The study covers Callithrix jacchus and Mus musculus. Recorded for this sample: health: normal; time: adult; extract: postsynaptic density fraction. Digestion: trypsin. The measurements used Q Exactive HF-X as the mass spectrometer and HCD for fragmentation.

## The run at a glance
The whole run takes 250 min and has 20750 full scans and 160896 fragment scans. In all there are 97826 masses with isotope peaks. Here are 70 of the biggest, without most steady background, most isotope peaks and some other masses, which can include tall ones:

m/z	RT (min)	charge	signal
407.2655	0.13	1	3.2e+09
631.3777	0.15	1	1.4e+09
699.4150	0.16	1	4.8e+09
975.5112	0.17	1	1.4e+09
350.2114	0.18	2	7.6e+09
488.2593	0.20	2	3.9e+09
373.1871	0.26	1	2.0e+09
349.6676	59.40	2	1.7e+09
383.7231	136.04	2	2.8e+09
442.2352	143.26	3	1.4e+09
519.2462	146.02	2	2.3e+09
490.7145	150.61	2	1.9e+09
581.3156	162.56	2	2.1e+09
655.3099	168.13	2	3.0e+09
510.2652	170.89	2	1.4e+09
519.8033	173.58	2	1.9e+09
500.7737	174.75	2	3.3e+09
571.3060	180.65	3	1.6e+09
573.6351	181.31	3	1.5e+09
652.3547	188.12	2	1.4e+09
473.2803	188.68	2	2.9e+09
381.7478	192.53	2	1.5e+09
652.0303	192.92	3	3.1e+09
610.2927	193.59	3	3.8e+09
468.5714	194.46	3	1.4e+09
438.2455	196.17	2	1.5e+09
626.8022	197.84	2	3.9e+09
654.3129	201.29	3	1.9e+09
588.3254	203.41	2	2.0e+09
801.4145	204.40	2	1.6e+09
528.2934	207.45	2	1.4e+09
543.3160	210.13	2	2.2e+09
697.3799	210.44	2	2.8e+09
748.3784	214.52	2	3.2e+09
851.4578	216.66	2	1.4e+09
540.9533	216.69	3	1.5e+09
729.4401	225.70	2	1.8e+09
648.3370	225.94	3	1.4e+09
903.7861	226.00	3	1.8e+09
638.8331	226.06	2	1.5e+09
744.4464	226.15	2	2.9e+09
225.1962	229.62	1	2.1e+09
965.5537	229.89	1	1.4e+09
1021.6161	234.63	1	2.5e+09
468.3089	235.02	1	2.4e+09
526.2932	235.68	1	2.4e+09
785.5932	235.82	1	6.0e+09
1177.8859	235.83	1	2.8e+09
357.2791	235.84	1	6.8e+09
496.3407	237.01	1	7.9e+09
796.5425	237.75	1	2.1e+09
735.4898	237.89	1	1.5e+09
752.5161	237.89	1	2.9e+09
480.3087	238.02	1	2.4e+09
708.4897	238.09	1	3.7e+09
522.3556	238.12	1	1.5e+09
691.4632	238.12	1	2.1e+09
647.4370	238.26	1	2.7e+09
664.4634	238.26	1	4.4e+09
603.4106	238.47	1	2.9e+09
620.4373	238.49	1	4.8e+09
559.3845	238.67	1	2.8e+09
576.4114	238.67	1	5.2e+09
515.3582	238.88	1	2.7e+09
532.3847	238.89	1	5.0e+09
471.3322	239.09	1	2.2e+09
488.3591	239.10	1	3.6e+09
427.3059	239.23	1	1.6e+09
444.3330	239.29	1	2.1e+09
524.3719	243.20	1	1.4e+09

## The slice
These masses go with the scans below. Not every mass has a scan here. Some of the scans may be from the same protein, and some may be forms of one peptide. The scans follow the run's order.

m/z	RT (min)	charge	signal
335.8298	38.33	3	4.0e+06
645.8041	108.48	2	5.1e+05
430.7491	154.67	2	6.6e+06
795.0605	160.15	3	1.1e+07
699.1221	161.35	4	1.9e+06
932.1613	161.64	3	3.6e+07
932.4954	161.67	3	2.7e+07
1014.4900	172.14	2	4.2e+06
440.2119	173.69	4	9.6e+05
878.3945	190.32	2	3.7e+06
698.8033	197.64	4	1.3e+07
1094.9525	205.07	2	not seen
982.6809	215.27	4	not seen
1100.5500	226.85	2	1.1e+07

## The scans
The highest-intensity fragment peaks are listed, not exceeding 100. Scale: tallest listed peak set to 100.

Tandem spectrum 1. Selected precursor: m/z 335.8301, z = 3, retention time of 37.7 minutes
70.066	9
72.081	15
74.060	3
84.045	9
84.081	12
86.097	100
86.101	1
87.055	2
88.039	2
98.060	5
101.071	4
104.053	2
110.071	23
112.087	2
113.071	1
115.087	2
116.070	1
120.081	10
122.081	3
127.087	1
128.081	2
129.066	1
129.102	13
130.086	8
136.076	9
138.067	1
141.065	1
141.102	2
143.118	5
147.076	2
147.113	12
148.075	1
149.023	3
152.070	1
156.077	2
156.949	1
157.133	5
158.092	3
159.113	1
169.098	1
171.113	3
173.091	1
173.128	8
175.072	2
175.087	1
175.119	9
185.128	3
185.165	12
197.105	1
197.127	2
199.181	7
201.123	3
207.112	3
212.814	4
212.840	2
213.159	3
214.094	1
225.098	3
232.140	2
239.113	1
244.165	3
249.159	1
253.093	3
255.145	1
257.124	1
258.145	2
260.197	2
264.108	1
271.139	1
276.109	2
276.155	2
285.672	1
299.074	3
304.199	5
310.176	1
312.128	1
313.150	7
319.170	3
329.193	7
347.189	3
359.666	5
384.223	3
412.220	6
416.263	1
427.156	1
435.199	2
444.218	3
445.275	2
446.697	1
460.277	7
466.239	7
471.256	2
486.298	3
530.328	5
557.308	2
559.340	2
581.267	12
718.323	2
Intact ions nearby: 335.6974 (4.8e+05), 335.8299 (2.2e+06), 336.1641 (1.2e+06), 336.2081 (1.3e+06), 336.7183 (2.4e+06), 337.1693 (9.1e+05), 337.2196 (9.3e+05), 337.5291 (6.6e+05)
Peak identities: 175.119 (y1+ +R) | 232.140 (y2+ +G) | 319.170 (y3+ +S) | 466.239 (y4+ +F) | 581.267 (y5+ +D) | 718.323 (y6+ +H) | 359.666 (y6++) | 446.697 (y8++ +SS) | 201.123 (b2+ +LS) | 158.092 (y1-NH3+) | 173.128 (a2+) | 147.076 (int. SS-CO) | 175.072 (int. SS) | 197.105 (int. SH-CO) | 225.098 (int. SH) | 253.093 (int. HD) | 312.128 (int. SSH) | 427.156 (int. SSHD) | 86.097 (immonium L/I) | 88.039 (immonium D) | 110.071 (immonium H) | 112.087 (immonium R-NH3) | 120.081 (immonium F)
Assignment: LSSHDFSGR (high)

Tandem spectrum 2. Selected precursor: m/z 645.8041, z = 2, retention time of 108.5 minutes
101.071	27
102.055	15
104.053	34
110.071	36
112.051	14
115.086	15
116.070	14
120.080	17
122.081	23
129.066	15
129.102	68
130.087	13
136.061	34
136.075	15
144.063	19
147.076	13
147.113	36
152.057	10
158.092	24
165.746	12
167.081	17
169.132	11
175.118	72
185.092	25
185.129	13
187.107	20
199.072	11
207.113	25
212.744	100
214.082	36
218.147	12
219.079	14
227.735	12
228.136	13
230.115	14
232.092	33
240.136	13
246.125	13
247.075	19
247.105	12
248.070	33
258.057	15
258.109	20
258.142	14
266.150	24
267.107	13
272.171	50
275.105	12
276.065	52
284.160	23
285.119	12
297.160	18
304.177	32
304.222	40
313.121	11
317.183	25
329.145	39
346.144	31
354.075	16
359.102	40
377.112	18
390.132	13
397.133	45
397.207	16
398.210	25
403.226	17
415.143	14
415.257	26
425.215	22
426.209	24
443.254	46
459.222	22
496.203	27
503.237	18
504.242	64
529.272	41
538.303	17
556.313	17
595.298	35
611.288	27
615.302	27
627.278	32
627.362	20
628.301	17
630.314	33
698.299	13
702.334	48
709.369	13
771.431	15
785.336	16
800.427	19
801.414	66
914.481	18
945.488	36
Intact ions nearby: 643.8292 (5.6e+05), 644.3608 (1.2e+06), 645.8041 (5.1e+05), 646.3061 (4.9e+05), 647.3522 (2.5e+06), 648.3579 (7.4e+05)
Peak identities: 147.113 (y1+ +K) | 218.147 (y2+ +A) | 403.226 (y5+ +AGG) | 615.302 (y7+ +PD) | 702.334 (y8+ +S) | 801.414 (y9+ +V) | 914.481 (y10+ +I) | 276.065 (b2+ +NC[Carboxymethyl]) | 377.112 (b3+ +T) | 129.102 (y1-H2O+) | 130.087 (y1-NH3+) | 258.142 (y3-NH3+) | 258.057 (b2-H2O+) | 359.102 (b3-H2O+) | 248.070 (a2+)
Assignment: NC[Carboxymethyl]TIVSPDAGGAK (high)

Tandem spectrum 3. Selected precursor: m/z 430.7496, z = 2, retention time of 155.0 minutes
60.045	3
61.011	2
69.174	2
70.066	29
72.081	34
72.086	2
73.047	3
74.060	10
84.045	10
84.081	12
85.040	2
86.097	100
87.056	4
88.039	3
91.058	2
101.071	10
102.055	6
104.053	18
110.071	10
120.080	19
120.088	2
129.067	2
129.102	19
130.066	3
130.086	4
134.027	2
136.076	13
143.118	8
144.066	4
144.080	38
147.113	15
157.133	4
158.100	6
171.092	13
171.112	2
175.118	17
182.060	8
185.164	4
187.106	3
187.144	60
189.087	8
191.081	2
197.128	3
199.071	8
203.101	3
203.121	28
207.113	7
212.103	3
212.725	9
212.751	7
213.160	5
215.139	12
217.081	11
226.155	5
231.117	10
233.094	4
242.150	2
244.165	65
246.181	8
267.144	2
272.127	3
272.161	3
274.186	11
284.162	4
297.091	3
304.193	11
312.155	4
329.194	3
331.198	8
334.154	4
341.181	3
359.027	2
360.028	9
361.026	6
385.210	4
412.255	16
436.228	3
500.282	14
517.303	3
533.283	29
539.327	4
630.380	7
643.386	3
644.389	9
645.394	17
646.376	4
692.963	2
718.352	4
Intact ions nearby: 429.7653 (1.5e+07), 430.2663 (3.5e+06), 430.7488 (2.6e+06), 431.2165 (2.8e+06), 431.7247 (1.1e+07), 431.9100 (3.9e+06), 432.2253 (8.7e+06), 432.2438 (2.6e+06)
Peak identities: 147.113 (y1+ +K) | 246.181 (y2+ +V) | 517.303 (y5+ +VGD) | 630.380 (y6+ +L) | 231.117 (b2+ +MV) | 500.282 (b5+ +LVG) | 129.102 (y1-H2O+) | 130.086 (y1-NH3+) | 203.121 (a2+) | 385.210 (int. LVGD) | 72.081 (immonium V) | 84.081 (immonium K-NH3) | 86.097 (immonium L/I) | 88.039 (immonium D) | 104.053 (immonium M)
Assignment: MVLVGDVK (low)

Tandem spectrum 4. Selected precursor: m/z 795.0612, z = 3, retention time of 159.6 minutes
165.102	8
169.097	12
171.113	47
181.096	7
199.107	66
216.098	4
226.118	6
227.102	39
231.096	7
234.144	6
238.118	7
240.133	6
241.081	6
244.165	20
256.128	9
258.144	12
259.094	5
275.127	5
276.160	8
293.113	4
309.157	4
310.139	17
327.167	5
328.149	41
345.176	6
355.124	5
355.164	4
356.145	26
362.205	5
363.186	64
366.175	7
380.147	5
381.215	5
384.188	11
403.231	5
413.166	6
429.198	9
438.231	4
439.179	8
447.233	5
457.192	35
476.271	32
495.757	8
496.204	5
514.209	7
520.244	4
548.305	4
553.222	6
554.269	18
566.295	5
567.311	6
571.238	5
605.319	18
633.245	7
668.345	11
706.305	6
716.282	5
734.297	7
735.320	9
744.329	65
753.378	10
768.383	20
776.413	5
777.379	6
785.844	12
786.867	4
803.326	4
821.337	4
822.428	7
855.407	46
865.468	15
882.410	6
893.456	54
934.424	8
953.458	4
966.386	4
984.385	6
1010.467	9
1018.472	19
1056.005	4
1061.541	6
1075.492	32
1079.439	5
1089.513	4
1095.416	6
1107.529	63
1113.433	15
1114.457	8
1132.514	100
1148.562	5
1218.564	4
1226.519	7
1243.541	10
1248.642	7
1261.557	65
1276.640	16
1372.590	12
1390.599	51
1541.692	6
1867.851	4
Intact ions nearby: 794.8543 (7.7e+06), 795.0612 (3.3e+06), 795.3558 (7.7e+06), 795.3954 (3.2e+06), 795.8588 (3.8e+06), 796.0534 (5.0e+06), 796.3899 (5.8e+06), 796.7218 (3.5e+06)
Peak identities: 234.144 (y2+ +SK) | 381.215 (y3+ +F) | 753.378 (y7+) | 882.410 (y8+ +E) | 953.458 (y9+ +A) | 1010.467 (y10+ +G) | 1107.529 (y11+ +P) | 554.269 (y11++) | 668.345 (b8+) | 822.428 (b10+ +PG) | 893.456 (b11+ +A) | 447.233 (b11++) | 495.757 (b12++ +P) | 1061.541 (b13+ +A) | 1148.562 (b14+ +S) | 1276.640 (b15+ +Q) | 1089.513 (y11-H2O+) | 1218.564 (y12-NH3+) | 438.231 (b11-H2O++) | 865.468 (a11+) | 1248.642 (a15+)
Assignment: AGARPGGTPGAPASQPGAEGESVFSK (high)
Probable co-eluting peptide: TPEEGGYSYEISEK [z=2] - 199.107 (b2+) | 328.149 (b3+) | 363.186 (y3+) | 457.192 (b4+) | 476.271 (y4+) | 571.238 (b6+) | 734.297 (b7+) | 855.407 (y7+) | 1018.472 (y8+) | 1075.492 (y9+) | 1113.433 (b10+) | 1132.514 (y10+) | 1226.519 (b11+) | 1261.557 (y11+) | 1390.599 (y12+)

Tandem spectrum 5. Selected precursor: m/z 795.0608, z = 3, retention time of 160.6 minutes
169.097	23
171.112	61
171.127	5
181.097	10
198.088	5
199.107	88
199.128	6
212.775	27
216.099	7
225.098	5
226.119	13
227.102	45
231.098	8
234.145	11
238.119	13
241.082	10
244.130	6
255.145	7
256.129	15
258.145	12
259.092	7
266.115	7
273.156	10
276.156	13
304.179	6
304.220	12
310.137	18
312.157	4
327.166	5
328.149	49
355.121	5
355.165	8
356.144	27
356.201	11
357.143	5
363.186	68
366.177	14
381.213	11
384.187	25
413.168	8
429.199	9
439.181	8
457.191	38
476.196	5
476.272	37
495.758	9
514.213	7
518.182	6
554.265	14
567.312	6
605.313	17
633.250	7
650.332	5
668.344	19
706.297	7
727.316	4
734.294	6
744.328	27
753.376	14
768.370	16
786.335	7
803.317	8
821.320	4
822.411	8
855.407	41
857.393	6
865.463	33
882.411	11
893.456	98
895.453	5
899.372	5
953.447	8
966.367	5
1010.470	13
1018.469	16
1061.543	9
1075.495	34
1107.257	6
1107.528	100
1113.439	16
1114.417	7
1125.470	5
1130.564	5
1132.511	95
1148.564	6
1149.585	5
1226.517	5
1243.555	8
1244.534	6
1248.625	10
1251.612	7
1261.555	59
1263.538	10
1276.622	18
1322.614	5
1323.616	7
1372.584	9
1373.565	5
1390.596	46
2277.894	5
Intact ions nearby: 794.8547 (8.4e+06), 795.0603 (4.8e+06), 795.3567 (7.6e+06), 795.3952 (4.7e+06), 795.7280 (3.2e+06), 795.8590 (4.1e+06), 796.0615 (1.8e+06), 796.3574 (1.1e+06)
Same precursor as scan 4. Shared peaks include that scan's y2+, y3+, y7+, y8+, y9+, y10+, y11+ and y11++.
Peak identities: 234.145 (y2+ +SK) | 381.213 (y3+ +F) | 567.312 (y5+ +SV) | 753.376 (y7+ +GE) | 882.411 (y8+ +E) | 953.447 (y9+ +A) | 1010.470 (y10+ +G) | 1107.528 (y11+ +P) | 554.265 (y11++) | 1322.614 (y13+ +SQ) | 356.201 (b4+) | 668.344 (b8+) | 822.411 (b10+ +PG) | 893.456 (b11+ +A) | 495.758 (b12++ +P) | 1061.543 (b13+ +A) | 1148.564 (b14+ +S) | 1276.622 (b15+ +Q) | 1075.495 (b24++) | 650.332 (b8-H2O+) | 1130.564 (b14-H2O+) | 865.463 (a11+) | 198.088 (int. GGT-H2O) | 216.099 (int. GGT) | 226.119 (int. PGA) | 238.119 (int. GTP-H2O) | 256.129 (int. GTP) | 327.166 (int. TPGA) | 384.187 (int. PASQ) | 1323.616 (y13+ M+1)
Assignment: AGARPGGTPGAPASQPGAEGESVFSK (high)
Probable co-eluting peptide: TPEEGGYSYEISEK [z=2] - 199.107 (b2+) | 276.156 (y2+) | 328.149 (b3+) | 363.186 (y3+) | 457.191 (b4+) | 476.272 (y4+) | 514.213 (b5+) | 605.313 (y5+) | 734.294 (b7+) | 768.370 (y6+) | 855.407 (y7+) | 1018.469 (y8+) | 1132.511 (y10+) | 1226.517 (b11+) | 1261.555 (y11+) | 1390.596 (y12+)

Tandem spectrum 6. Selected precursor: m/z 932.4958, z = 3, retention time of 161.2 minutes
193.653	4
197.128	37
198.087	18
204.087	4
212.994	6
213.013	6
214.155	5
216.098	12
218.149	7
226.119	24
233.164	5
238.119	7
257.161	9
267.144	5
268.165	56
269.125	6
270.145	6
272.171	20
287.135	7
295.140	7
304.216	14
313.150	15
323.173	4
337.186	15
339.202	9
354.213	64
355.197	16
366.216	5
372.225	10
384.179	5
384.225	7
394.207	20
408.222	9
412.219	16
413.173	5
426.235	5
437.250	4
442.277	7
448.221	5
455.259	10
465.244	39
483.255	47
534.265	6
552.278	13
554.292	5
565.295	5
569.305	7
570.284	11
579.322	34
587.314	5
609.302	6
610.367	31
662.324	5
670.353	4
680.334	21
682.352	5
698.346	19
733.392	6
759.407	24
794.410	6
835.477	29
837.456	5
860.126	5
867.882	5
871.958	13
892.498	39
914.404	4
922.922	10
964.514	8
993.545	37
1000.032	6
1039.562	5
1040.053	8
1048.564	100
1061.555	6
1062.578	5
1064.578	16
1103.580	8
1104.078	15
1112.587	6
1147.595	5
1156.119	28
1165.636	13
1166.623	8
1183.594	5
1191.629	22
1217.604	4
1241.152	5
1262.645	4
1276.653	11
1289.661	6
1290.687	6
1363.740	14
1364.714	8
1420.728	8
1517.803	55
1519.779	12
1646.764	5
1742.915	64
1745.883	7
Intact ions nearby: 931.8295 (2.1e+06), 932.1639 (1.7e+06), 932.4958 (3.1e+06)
Peak identities: 272.171 (y2+ +PR) | 442.277 (y4+ +GL) | 257.161 (y5++ +A) | 610.367 (y6+ +P) | 835.477 (y8+ +PQ) | 892.498 (y9+ +G) | 993.545 (y10+ +T) | 1064.578 (y11+ +A) | 1165.636 (y12+ +T) | 1363.740 (y14+ +PT) | 1517.803 (y16+ +PG) | 759.407 (y16++) | 1742.915 (y18+ +PQ) | 871.958 (y18++) | 964.514 (y20++ +GK) | 1000.032 (y21++ +A) | 1048.564 (y22++ +P) | 1112.587 (y23++ +Q) | 1156.119 (y24++ +S) | 1191.629 (y25++ +A) | 1241.152 (y26++ +V) | 860.126 (y27+++ +P) | 216.098 (b3+ +GSA) | 313.150 (b4+ +P) | 412.219 (b5+ +V) | 483.255 (b6+ +A) | 570.284 (b7+ +S) | 698.346 (b8+ +Q) | 1276.653 (b14+) | 1039.562 (y22-H2O++) | 1040.053 (y22-NH3++) | 1103.580 (y23-H2O++) | 1104.078 (y23-NH3++) | 1147.595 (y24-NH3++) | 198.087 (b3-H2O+) | 295.140 (b4-H2O+) | 394.207 (b5-H2O+) | 465.244 (b6-H2O+) | 552.278 (b7-H2O+) | 680.334 (b8-H2O+) | 384.225 (a5+) | 455.259 (a6+) | 670.353 (a8+) | 197.128 (int. PV) | 226.119 (int. QP) | 268.165 (int. APV) | 269.125 (int. ASQ-H2O) | 287.135 (int. ASQ) | 323.173 (int. PQP) | 339.202 (int. APVA) | 354.213 (int. KPQ) | 355.197 (int. SAPV) | 579.322 (int. PAGKPQ)
Assignment: GSAPVASQPAGKPQPGPTTATGPQPAGLPR isolated at M+2 (high)

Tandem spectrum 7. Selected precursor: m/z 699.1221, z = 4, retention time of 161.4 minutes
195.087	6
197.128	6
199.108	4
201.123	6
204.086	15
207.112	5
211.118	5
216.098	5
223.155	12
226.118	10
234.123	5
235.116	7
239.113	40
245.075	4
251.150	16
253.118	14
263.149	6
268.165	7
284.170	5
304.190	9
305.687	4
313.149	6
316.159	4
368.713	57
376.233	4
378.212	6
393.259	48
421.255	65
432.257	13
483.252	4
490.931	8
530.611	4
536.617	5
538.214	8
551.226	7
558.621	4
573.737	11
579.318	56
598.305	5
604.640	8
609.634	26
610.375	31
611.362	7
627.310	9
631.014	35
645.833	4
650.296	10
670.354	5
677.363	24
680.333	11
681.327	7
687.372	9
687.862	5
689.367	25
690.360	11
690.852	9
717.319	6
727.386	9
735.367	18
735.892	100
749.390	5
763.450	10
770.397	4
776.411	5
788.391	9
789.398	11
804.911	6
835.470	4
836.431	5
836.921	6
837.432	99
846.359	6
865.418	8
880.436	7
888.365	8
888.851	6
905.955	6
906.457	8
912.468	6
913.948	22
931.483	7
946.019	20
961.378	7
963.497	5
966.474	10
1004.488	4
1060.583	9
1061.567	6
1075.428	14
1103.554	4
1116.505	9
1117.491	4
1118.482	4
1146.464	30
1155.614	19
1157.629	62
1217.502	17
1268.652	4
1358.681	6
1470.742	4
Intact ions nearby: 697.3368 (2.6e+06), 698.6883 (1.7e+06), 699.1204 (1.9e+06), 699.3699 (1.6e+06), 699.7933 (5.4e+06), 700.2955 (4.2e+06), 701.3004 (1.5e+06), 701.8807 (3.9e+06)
Peak identities: no assignments
Assignment: no reliable match

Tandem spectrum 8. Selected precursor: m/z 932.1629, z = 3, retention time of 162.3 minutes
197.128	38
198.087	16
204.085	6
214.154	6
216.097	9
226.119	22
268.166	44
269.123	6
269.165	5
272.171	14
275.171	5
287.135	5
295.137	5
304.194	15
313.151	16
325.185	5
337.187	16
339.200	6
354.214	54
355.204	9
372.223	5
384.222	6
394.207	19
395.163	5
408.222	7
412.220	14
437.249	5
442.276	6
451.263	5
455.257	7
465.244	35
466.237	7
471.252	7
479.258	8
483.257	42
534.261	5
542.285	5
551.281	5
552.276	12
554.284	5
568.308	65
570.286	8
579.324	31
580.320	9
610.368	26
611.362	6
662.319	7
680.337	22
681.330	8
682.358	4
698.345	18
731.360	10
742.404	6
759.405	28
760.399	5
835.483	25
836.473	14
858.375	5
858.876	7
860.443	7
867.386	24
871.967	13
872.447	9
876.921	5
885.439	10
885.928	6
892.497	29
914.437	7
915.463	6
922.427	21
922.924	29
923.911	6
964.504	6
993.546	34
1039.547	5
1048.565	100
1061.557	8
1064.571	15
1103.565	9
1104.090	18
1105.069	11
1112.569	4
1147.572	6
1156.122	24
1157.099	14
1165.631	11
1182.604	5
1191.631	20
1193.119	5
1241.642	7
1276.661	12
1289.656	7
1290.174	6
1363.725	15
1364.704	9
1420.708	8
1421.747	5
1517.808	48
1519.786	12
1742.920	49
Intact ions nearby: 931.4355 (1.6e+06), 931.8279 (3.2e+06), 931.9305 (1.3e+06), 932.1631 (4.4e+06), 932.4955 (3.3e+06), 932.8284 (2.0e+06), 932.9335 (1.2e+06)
Peak identities: 272.171 (y2+ +PR) | 442.276 (y4+ +GL) | 610.368 (y6+ +PA) | 835.483 (y8+ +PQ) | 892.497 (y9+ +G) | 993.546 (y10+ +T) | 1064.571 (y11+ +A) | 1165.631 (y12+ +T) | 1363.725 (y14+ +PT) | 682.358 (y14++) | 1517.808 (y16+ +PG) | 759.405 (y16++) | 1742.920 (y18+ +PQ) | 871.967 (y18++) | 1048.565 (y22++) | 1156.122 (y24++ +SQ) | 1191.631 (y25++ +A) | 216.097 (b3+ +GSA) | 313.151 (b4+ +P) | 412.220 (b5+ +V) | 483.257 (b6+ +A) | 570.286 (b7+ +S) | 698.345 (b8+ +Q) | 1276.661 (b14+) | 1039.547 (y22-H2O++) | 1104.090 (y23-NH3++) | 198.087 (b3-H2O+) | 295.137 (b4-H2O+) | 394.207 (b5-H2O+) | 465.244 (b6-H2O+) | 552.276 (b7-H2O+) | 680.337 (b8-H2O+) | 681.330 (b8-NH3+) | 384.222 (a5+) | 455.257 (a6+) | 197.128 (int. PV) | 226.119 (int. QP) | 268.166 (int. APV) | 269.123 (int. ASQ-H2O) | 287.135 (int. ASQ) | 339.200 (int. APVA) | 354.214 (int. KPQ) | 451.263 (int. KPQP) | 579.324 (int. PAGKPQ)
Assignment: GSAPVASQPAGKPQPGPTTATGPQPAGLPR isolated at M+1 (high)

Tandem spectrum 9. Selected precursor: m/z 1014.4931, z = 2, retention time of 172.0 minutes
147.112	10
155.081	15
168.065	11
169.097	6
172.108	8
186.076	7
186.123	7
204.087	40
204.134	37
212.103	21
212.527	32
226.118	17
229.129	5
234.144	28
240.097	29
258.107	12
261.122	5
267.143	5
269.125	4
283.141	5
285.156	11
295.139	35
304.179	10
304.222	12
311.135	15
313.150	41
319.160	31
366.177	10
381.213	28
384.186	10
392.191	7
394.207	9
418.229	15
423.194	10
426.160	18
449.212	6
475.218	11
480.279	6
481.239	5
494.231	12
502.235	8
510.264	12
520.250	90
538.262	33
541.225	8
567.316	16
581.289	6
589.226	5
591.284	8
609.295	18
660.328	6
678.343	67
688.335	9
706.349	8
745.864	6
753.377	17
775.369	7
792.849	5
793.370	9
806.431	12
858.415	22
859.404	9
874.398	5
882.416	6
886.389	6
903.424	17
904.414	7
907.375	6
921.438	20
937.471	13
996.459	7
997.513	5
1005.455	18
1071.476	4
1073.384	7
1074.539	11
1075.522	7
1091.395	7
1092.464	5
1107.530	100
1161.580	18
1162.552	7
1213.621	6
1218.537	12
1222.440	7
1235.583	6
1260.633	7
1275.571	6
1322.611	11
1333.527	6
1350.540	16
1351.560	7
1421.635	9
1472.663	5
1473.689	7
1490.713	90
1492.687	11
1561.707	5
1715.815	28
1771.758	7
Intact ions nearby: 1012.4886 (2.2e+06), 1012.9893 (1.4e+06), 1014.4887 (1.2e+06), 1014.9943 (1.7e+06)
Relative to scan 5, the neutral mass is about 355.19 Da lighter. Recurring here: scan 5's y2+, y3+, y5+, y7+, y8+, y11+ and y13+. Moved by the same mass: that scan's b8+ to 313.150 (b4+ here), b11+ to 538.262 (b7+ here), b13+ to 706.349 (b9+ here), b14+ to 793.370 (b10+ here), b15+ to 921.438 (b11+ here).
Peak identities: 147.112 (y1+ +K) | 234.144 (y2+ +S) | 381.213 (y3+ +F) | 480.279 (y4+ +V) | 567.316 (y5+ +S) | 753.377 (y7+ +GE) | 882.416 (y8+ +E) | 1107.530 (y11+ +PGA) | 1235.583 (y12+ +Q) | 1322.611 (y13+ +S) | 1490.713 (y15+ +PA) | 745.864 (y15++) | 1715.815 (y18+ +PGA) | 858.415 (y18++) | 155.081 (b2+ +PG) | 212.103 (b3+ +G) | 313.150 (b4+ +T) | 538.262 (b7+ +PGA) | 706.349 (b9+ +PA) | 793.370 (b10+ +S) | 921.438 (b11+ +Q) | 1075.522 (b13+ +PG) | 678.343 (y6-H2O+) | 609.295 (y12-H2O++) | 1473.689 (y15-NH3+) | 295.139 (b4-H2O+) | 392.191 (b5-H2O+) | 449.212 (b6-H2O+) | 520.250 (b7-H2O+) | 688.335 (b9-H2O+) | 775.369 (b10-H2O+) | 903.424 (b11-H2O+) | 904.414 (b11-NH3+) | 285.156 (a4+) | 510.264 (a7+) | 169.097 (int. AP) | 226.118 (int. QP) | 240.097 (int. GAE-H2O) | 258.107 (int. GAE) | 283.141 (int. QPG) | 384.186 (int. PASQ) | 394.207 (int. PGAPA) | 481.239 (int. PASQP) | 541.225 (int. PGAEGE)
Assignment: PGGTPGAPASQPGAEGESVFSK (high)

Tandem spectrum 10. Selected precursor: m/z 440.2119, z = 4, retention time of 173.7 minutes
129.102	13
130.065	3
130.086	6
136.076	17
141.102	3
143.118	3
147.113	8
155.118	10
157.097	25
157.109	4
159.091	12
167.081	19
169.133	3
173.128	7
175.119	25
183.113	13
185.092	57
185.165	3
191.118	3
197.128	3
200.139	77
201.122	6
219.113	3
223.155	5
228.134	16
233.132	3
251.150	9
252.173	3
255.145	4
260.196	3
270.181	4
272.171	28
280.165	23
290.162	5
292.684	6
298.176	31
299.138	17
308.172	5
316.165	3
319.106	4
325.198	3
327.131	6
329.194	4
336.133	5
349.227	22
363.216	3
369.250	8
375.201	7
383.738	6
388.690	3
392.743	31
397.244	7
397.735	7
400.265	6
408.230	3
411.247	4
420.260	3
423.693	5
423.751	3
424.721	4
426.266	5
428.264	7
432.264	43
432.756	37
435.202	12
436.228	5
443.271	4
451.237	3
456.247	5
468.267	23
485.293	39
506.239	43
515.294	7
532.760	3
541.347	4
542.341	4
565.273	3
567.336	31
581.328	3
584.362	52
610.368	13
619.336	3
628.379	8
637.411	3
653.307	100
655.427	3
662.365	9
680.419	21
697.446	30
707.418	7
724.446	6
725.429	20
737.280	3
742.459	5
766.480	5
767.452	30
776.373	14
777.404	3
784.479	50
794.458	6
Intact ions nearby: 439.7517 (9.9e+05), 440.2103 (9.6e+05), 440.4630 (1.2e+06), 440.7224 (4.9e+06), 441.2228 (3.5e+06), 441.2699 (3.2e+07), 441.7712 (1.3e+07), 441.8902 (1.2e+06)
Peak identities: 175.119 (y1+ +R) | 272.171 (y2+ +P) | 400.265 (y3+ +K) | 515.294 (y4+ +D) | 662.365 (y5+ +F) | 424.721 (y6++ +W) | 532.760 (y8++ +TD) | 251.150 (b2+ +HL) | 308.172 (b3+ +G) | 436.228 (b4+ +Q) | 565.273 (b5+ +E) | 157.109 (y1-H2O+) | 255.145 (y2-NH3+) | 290.162 (b3-H2O+) | 223.155 (a2+) | 159.091 (immonium W)
Assignment: HLGQEETDWFDKPR (fairly high)

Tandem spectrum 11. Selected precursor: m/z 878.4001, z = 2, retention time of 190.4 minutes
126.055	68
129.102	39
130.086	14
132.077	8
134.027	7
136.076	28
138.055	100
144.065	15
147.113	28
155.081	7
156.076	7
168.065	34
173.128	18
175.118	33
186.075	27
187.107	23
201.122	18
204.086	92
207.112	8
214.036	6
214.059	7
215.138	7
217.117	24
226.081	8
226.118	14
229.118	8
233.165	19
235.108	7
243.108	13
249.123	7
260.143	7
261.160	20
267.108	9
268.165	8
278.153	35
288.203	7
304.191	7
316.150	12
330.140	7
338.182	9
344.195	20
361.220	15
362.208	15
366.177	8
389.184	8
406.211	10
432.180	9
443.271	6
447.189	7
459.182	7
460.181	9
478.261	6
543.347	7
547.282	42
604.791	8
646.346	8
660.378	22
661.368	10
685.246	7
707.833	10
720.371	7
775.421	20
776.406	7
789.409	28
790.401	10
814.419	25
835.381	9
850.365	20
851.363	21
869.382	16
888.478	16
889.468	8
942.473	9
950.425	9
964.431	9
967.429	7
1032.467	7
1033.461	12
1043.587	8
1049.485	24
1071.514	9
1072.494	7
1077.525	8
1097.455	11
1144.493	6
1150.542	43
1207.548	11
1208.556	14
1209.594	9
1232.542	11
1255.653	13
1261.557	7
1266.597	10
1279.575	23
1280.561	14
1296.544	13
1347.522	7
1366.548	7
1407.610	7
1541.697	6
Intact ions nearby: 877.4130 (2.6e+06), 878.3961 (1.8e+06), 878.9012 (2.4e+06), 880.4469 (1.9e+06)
Peak identities: 175.118 (y1+ +R) | 361.220 (y3+ +SV) | 547.282 (y5+ +GE) | 789.409 (y7+ +EI) | 888.478 (y8+ +V) | 1049.485 (y9+ +C[Carboxymethyl]) | 1150.542 (y10+ +T) | 1279.575 (y11+ +E) | 235.108 (b2+ +FS) | 344.195 (y3-NH3+) | 1032.467 (y9-NH3+) | 460.181 (b4-NH3+) | 207.112 (a2+) | 869.382 (prec-H2O++) | 316.150 (int. ESV) | 330.140 (int. SNQ) | 459.182 (int. SNQE)
Assignment: FSNQETC[Carboxymethyl]VEIGESVR (high)

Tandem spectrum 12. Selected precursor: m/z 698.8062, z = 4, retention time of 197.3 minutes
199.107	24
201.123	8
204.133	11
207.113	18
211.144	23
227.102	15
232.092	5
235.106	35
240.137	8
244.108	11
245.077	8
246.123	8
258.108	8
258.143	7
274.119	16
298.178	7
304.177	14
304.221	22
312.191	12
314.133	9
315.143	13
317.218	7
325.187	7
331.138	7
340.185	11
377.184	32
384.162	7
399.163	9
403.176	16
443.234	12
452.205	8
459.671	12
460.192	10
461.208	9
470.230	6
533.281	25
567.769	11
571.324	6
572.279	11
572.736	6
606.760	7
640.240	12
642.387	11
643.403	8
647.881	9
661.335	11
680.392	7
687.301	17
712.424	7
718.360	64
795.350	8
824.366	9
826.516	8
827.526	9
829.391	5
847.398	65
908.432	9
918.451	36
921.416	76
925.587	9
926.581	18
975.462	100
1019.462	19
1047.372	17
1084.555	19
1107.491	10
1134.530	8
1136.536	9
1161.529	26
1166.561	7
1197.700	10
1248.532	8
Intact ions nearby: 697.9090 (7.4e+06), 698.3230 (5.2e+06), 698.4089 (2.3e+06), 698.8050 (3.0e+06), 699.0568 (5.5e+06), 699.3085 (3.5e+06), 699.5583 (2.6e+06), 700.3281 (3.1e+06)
Peak identities: 443.234 (y5+) | 572.279 (y6+ +E) | 687.301 (y7+ +D) | 824.366 (y8+ +H) | 921.416 (y9+ +P) | 461.208 (y9++) | 1107.491 (y10+ +W) | 640.240 (b5+) | 459.671 (b7++ +YD) | 1047.372 (b8+ +E) | 452.205 (y9-H2O++)
Assignment: HSYHDYDEPLEEGLWPHDEGGPGR (fairly high)

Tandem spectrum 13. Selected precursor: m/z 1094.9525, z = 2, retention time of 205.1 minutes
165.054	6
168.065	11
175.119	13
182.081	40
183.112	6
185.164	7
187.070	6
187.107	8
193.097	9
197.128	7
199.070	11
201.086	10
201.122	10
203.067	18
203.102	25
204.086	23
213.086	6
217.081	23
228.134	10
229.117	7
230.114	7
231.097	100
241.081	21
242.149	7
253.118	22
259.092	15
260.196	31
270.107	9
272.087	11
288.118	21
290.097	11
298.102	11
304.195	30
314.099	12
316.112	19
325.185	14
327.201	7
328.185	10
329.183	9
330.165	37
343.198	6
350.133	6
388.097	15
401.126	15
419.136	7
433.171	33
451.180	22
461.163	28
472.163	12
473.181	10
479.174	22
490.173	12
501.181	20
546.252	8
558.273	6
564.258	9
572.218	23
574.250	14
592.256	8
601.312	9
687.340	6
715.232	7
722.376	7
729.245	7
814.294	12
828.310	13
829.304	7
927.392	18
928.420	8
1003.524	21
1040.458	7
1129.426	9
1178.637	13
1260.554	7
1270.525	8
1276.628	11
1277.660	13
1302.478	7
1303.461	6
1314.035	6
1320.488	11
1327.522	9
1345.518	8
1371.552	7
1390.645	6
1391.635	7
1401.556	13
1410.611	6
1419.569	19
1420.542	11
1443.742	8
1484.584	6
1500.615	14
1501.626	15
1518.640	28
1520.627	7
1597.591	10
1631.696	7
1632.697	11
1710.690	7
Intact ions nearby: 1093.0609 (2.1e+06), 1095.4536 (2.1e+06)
Peak identities: 182.081 (y1+ +Y) | 253.118 (y2+ +A) | 1710.690 (y15+) | 259.092 (b2+ +EE) | 316.112 (b3+ +G) | 479.174 (b4+ +Y) | 592.256 (b5+ +I) | 1320.488 (b11+) | 1419.569 (b12+ +V) | 1518.640 (b13+ +V) | 451.180 (y4-H2O+) | 241.081 (b2-H2O+) | 298.102 (b3-H2O+) | 461.163 (b4-H2O+) | 574.250 (b5-H2O+) | 687.340 (b6-H2O+) | 1302.478 (b11-H2O+) | 1401.556 (b12-H2O+) | 1500.615 (b13-H2O+) | 231.097 (a2+) | 288.118 (a3+) | 272.087 (int. SDS-H2O) | 290.097 (int. SDS) | 350.133 (int. EGY) | 419.136 (int. SDSE) | 1501.626 (b13-H2O+ M+1)
Assignment: EEGYILDDSHC[Carboxymethyl]VVSDSEAY (high)

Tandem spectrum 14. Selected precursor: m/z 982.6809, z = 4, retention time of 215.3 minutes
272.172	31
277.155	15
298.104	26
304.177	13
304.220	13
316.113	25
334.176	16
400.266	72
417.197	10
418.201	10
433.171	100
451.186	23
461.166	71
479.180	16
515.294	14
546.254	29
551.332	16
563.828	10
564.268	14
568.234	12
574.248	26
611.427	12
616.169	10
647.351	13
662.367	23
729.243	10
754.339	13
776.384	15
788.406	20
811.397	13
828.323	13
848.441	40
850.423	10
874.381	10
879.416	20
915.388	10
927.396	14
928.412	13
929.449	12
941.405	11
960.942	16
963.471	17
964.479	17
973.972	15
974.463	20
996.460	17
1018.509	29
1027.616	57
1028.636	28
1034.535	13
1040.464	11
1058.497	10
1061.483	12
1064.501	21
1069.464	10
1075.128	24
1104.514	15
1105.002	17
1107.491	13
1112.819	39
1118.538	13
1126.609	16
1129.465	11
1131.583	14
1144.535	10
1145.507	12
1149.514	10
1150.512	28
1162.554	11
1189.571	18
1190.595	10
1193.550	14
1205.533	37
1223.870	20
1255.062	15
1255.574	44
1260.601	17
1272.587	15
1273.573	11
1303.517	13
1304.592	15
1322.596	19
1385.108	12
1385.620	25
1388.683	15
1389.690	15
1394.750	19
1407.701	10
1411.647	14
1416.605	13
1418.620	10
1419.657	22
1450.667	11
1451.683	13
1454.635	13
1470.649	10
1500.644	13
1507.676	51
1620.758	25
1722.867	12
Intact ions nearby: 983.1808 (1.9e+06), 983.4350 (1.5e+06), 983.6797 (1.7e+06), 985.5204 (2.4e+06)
Relative to scan 10, the neutral mass is about 2169.88 Da heavier. The peaks in common include that scan's y2+, y3+, y4+ and y5+.
Peak identities: 272.172 (y2+ +PR) | 400.266 (y3+ +K) | 515.294 (y4+ +D) | 662.367 (y5+ +F) | 848.441 (y6+ +W) | 963.471 (y7+ +D) | 1064.501 (y8+ +T) | 1193.550 (y9+ +E) | 1322.596 (y10+ +E) | 1450.667 (y11+ +Q) | 1507.676 (y12+ +G) | 754.339 (y12++) | 1620.758 (y13+ +L) | 879.416 (y14++ +H) | 960.942 (y15++ +Y) | 996.460 (y16++ +A) | 1104.514 (y18++ +SE) | 1205.533 (y20++ +SD) | 1255.062 (y21++ +V) | 1304.592 (y22++ +V) | 1385.108 (y23++ +C[Carboxymethyl]) | 1075.128 (y27+++) | 1112.819 (y28+++ +L) | 1150.512 (y29+++ +I) | 1223.870 (y31+++ +GY) | 316.113 (b3+ +EEG) | 479.180 (b4+ +Y) | 298.104 (b3-H2O+) | 461.166 (b4-H2O+) | 574.248 (b5-H2O+) | 1500.644 (b13-H2O+) | 451.186 (a4+) | 277.155 (int. YI) | 334.176 (int. GYI) | 964.479 (y7+ M+1) | 1255.574 (y21++ M+1) | 1385.620 (y23++ M+1)
Assignment: EEGYILDDSHC[Carboxymethyl]VVSDSEAYHLGQEETDWFDKPR (high)

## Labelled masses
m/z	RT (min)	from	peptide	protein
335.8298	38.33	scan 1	LSSHDFSGR	BSN
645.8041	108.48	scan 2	NC[Carboxymethyl]TIVSPDAGGAK	Prps1
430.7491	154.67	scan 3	MVLVGDVK (only a guess)	Prps1 (or a close relative), if the peptide is right
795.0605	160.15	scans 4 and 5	AGARPGGTPGAPASQPGAEGESVFSK	BSN
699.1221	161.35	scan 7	not assigned	-
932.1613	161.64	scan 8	GSAPVASQPAGKPQPGPTTATGPQPAGLPR isolated at M+1	BSN
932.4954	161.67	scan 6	GSAPVASQPAGKPQPGPTTATGPQPAGLPR isolated at M+2	BSN
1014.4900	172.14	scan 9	PGGTPGAPASQPGAEGESVFSK	BSN
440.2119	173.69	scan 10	HLGQEETDWFDKPR	BSN
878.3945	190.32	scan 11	FSNQETC[Carboxymethyl]VEIGESVR	Prps1
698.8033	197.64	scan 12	HSYHDYDEPLEEGLWPHDEGGPGR	BSN
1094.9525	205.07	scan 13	EEGYILDDSHC[Carboxymethyl]VVSDSEAY	BSN
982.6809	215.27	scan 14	EEGYILDDSHC[Carboxymethyl]VVSDSEAYHLGQEETDWFDKPR	BSN
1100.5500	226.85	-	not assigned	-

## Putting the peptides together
- Scans 1, 4, 5, 6, 8, 9, 10, 12, 13 and 14: 8 peptides of Bassoon presynaptic cytomatrix protein (BSN, F6T4B8). These scans cover residues 3461-3469, 3563-3595, 3622-3645, 3817-3846 and 3881-3906 of its 3934 residues.
- Scans 2 and 11: 2 peptides of Ribose-phosphate pyrophosphokinase 1 (Prps1, Q9D7G0, Mus musculus). These scans cover residues 35-49 and 164-176 of its 318 residues. Scan 3 may belong here too.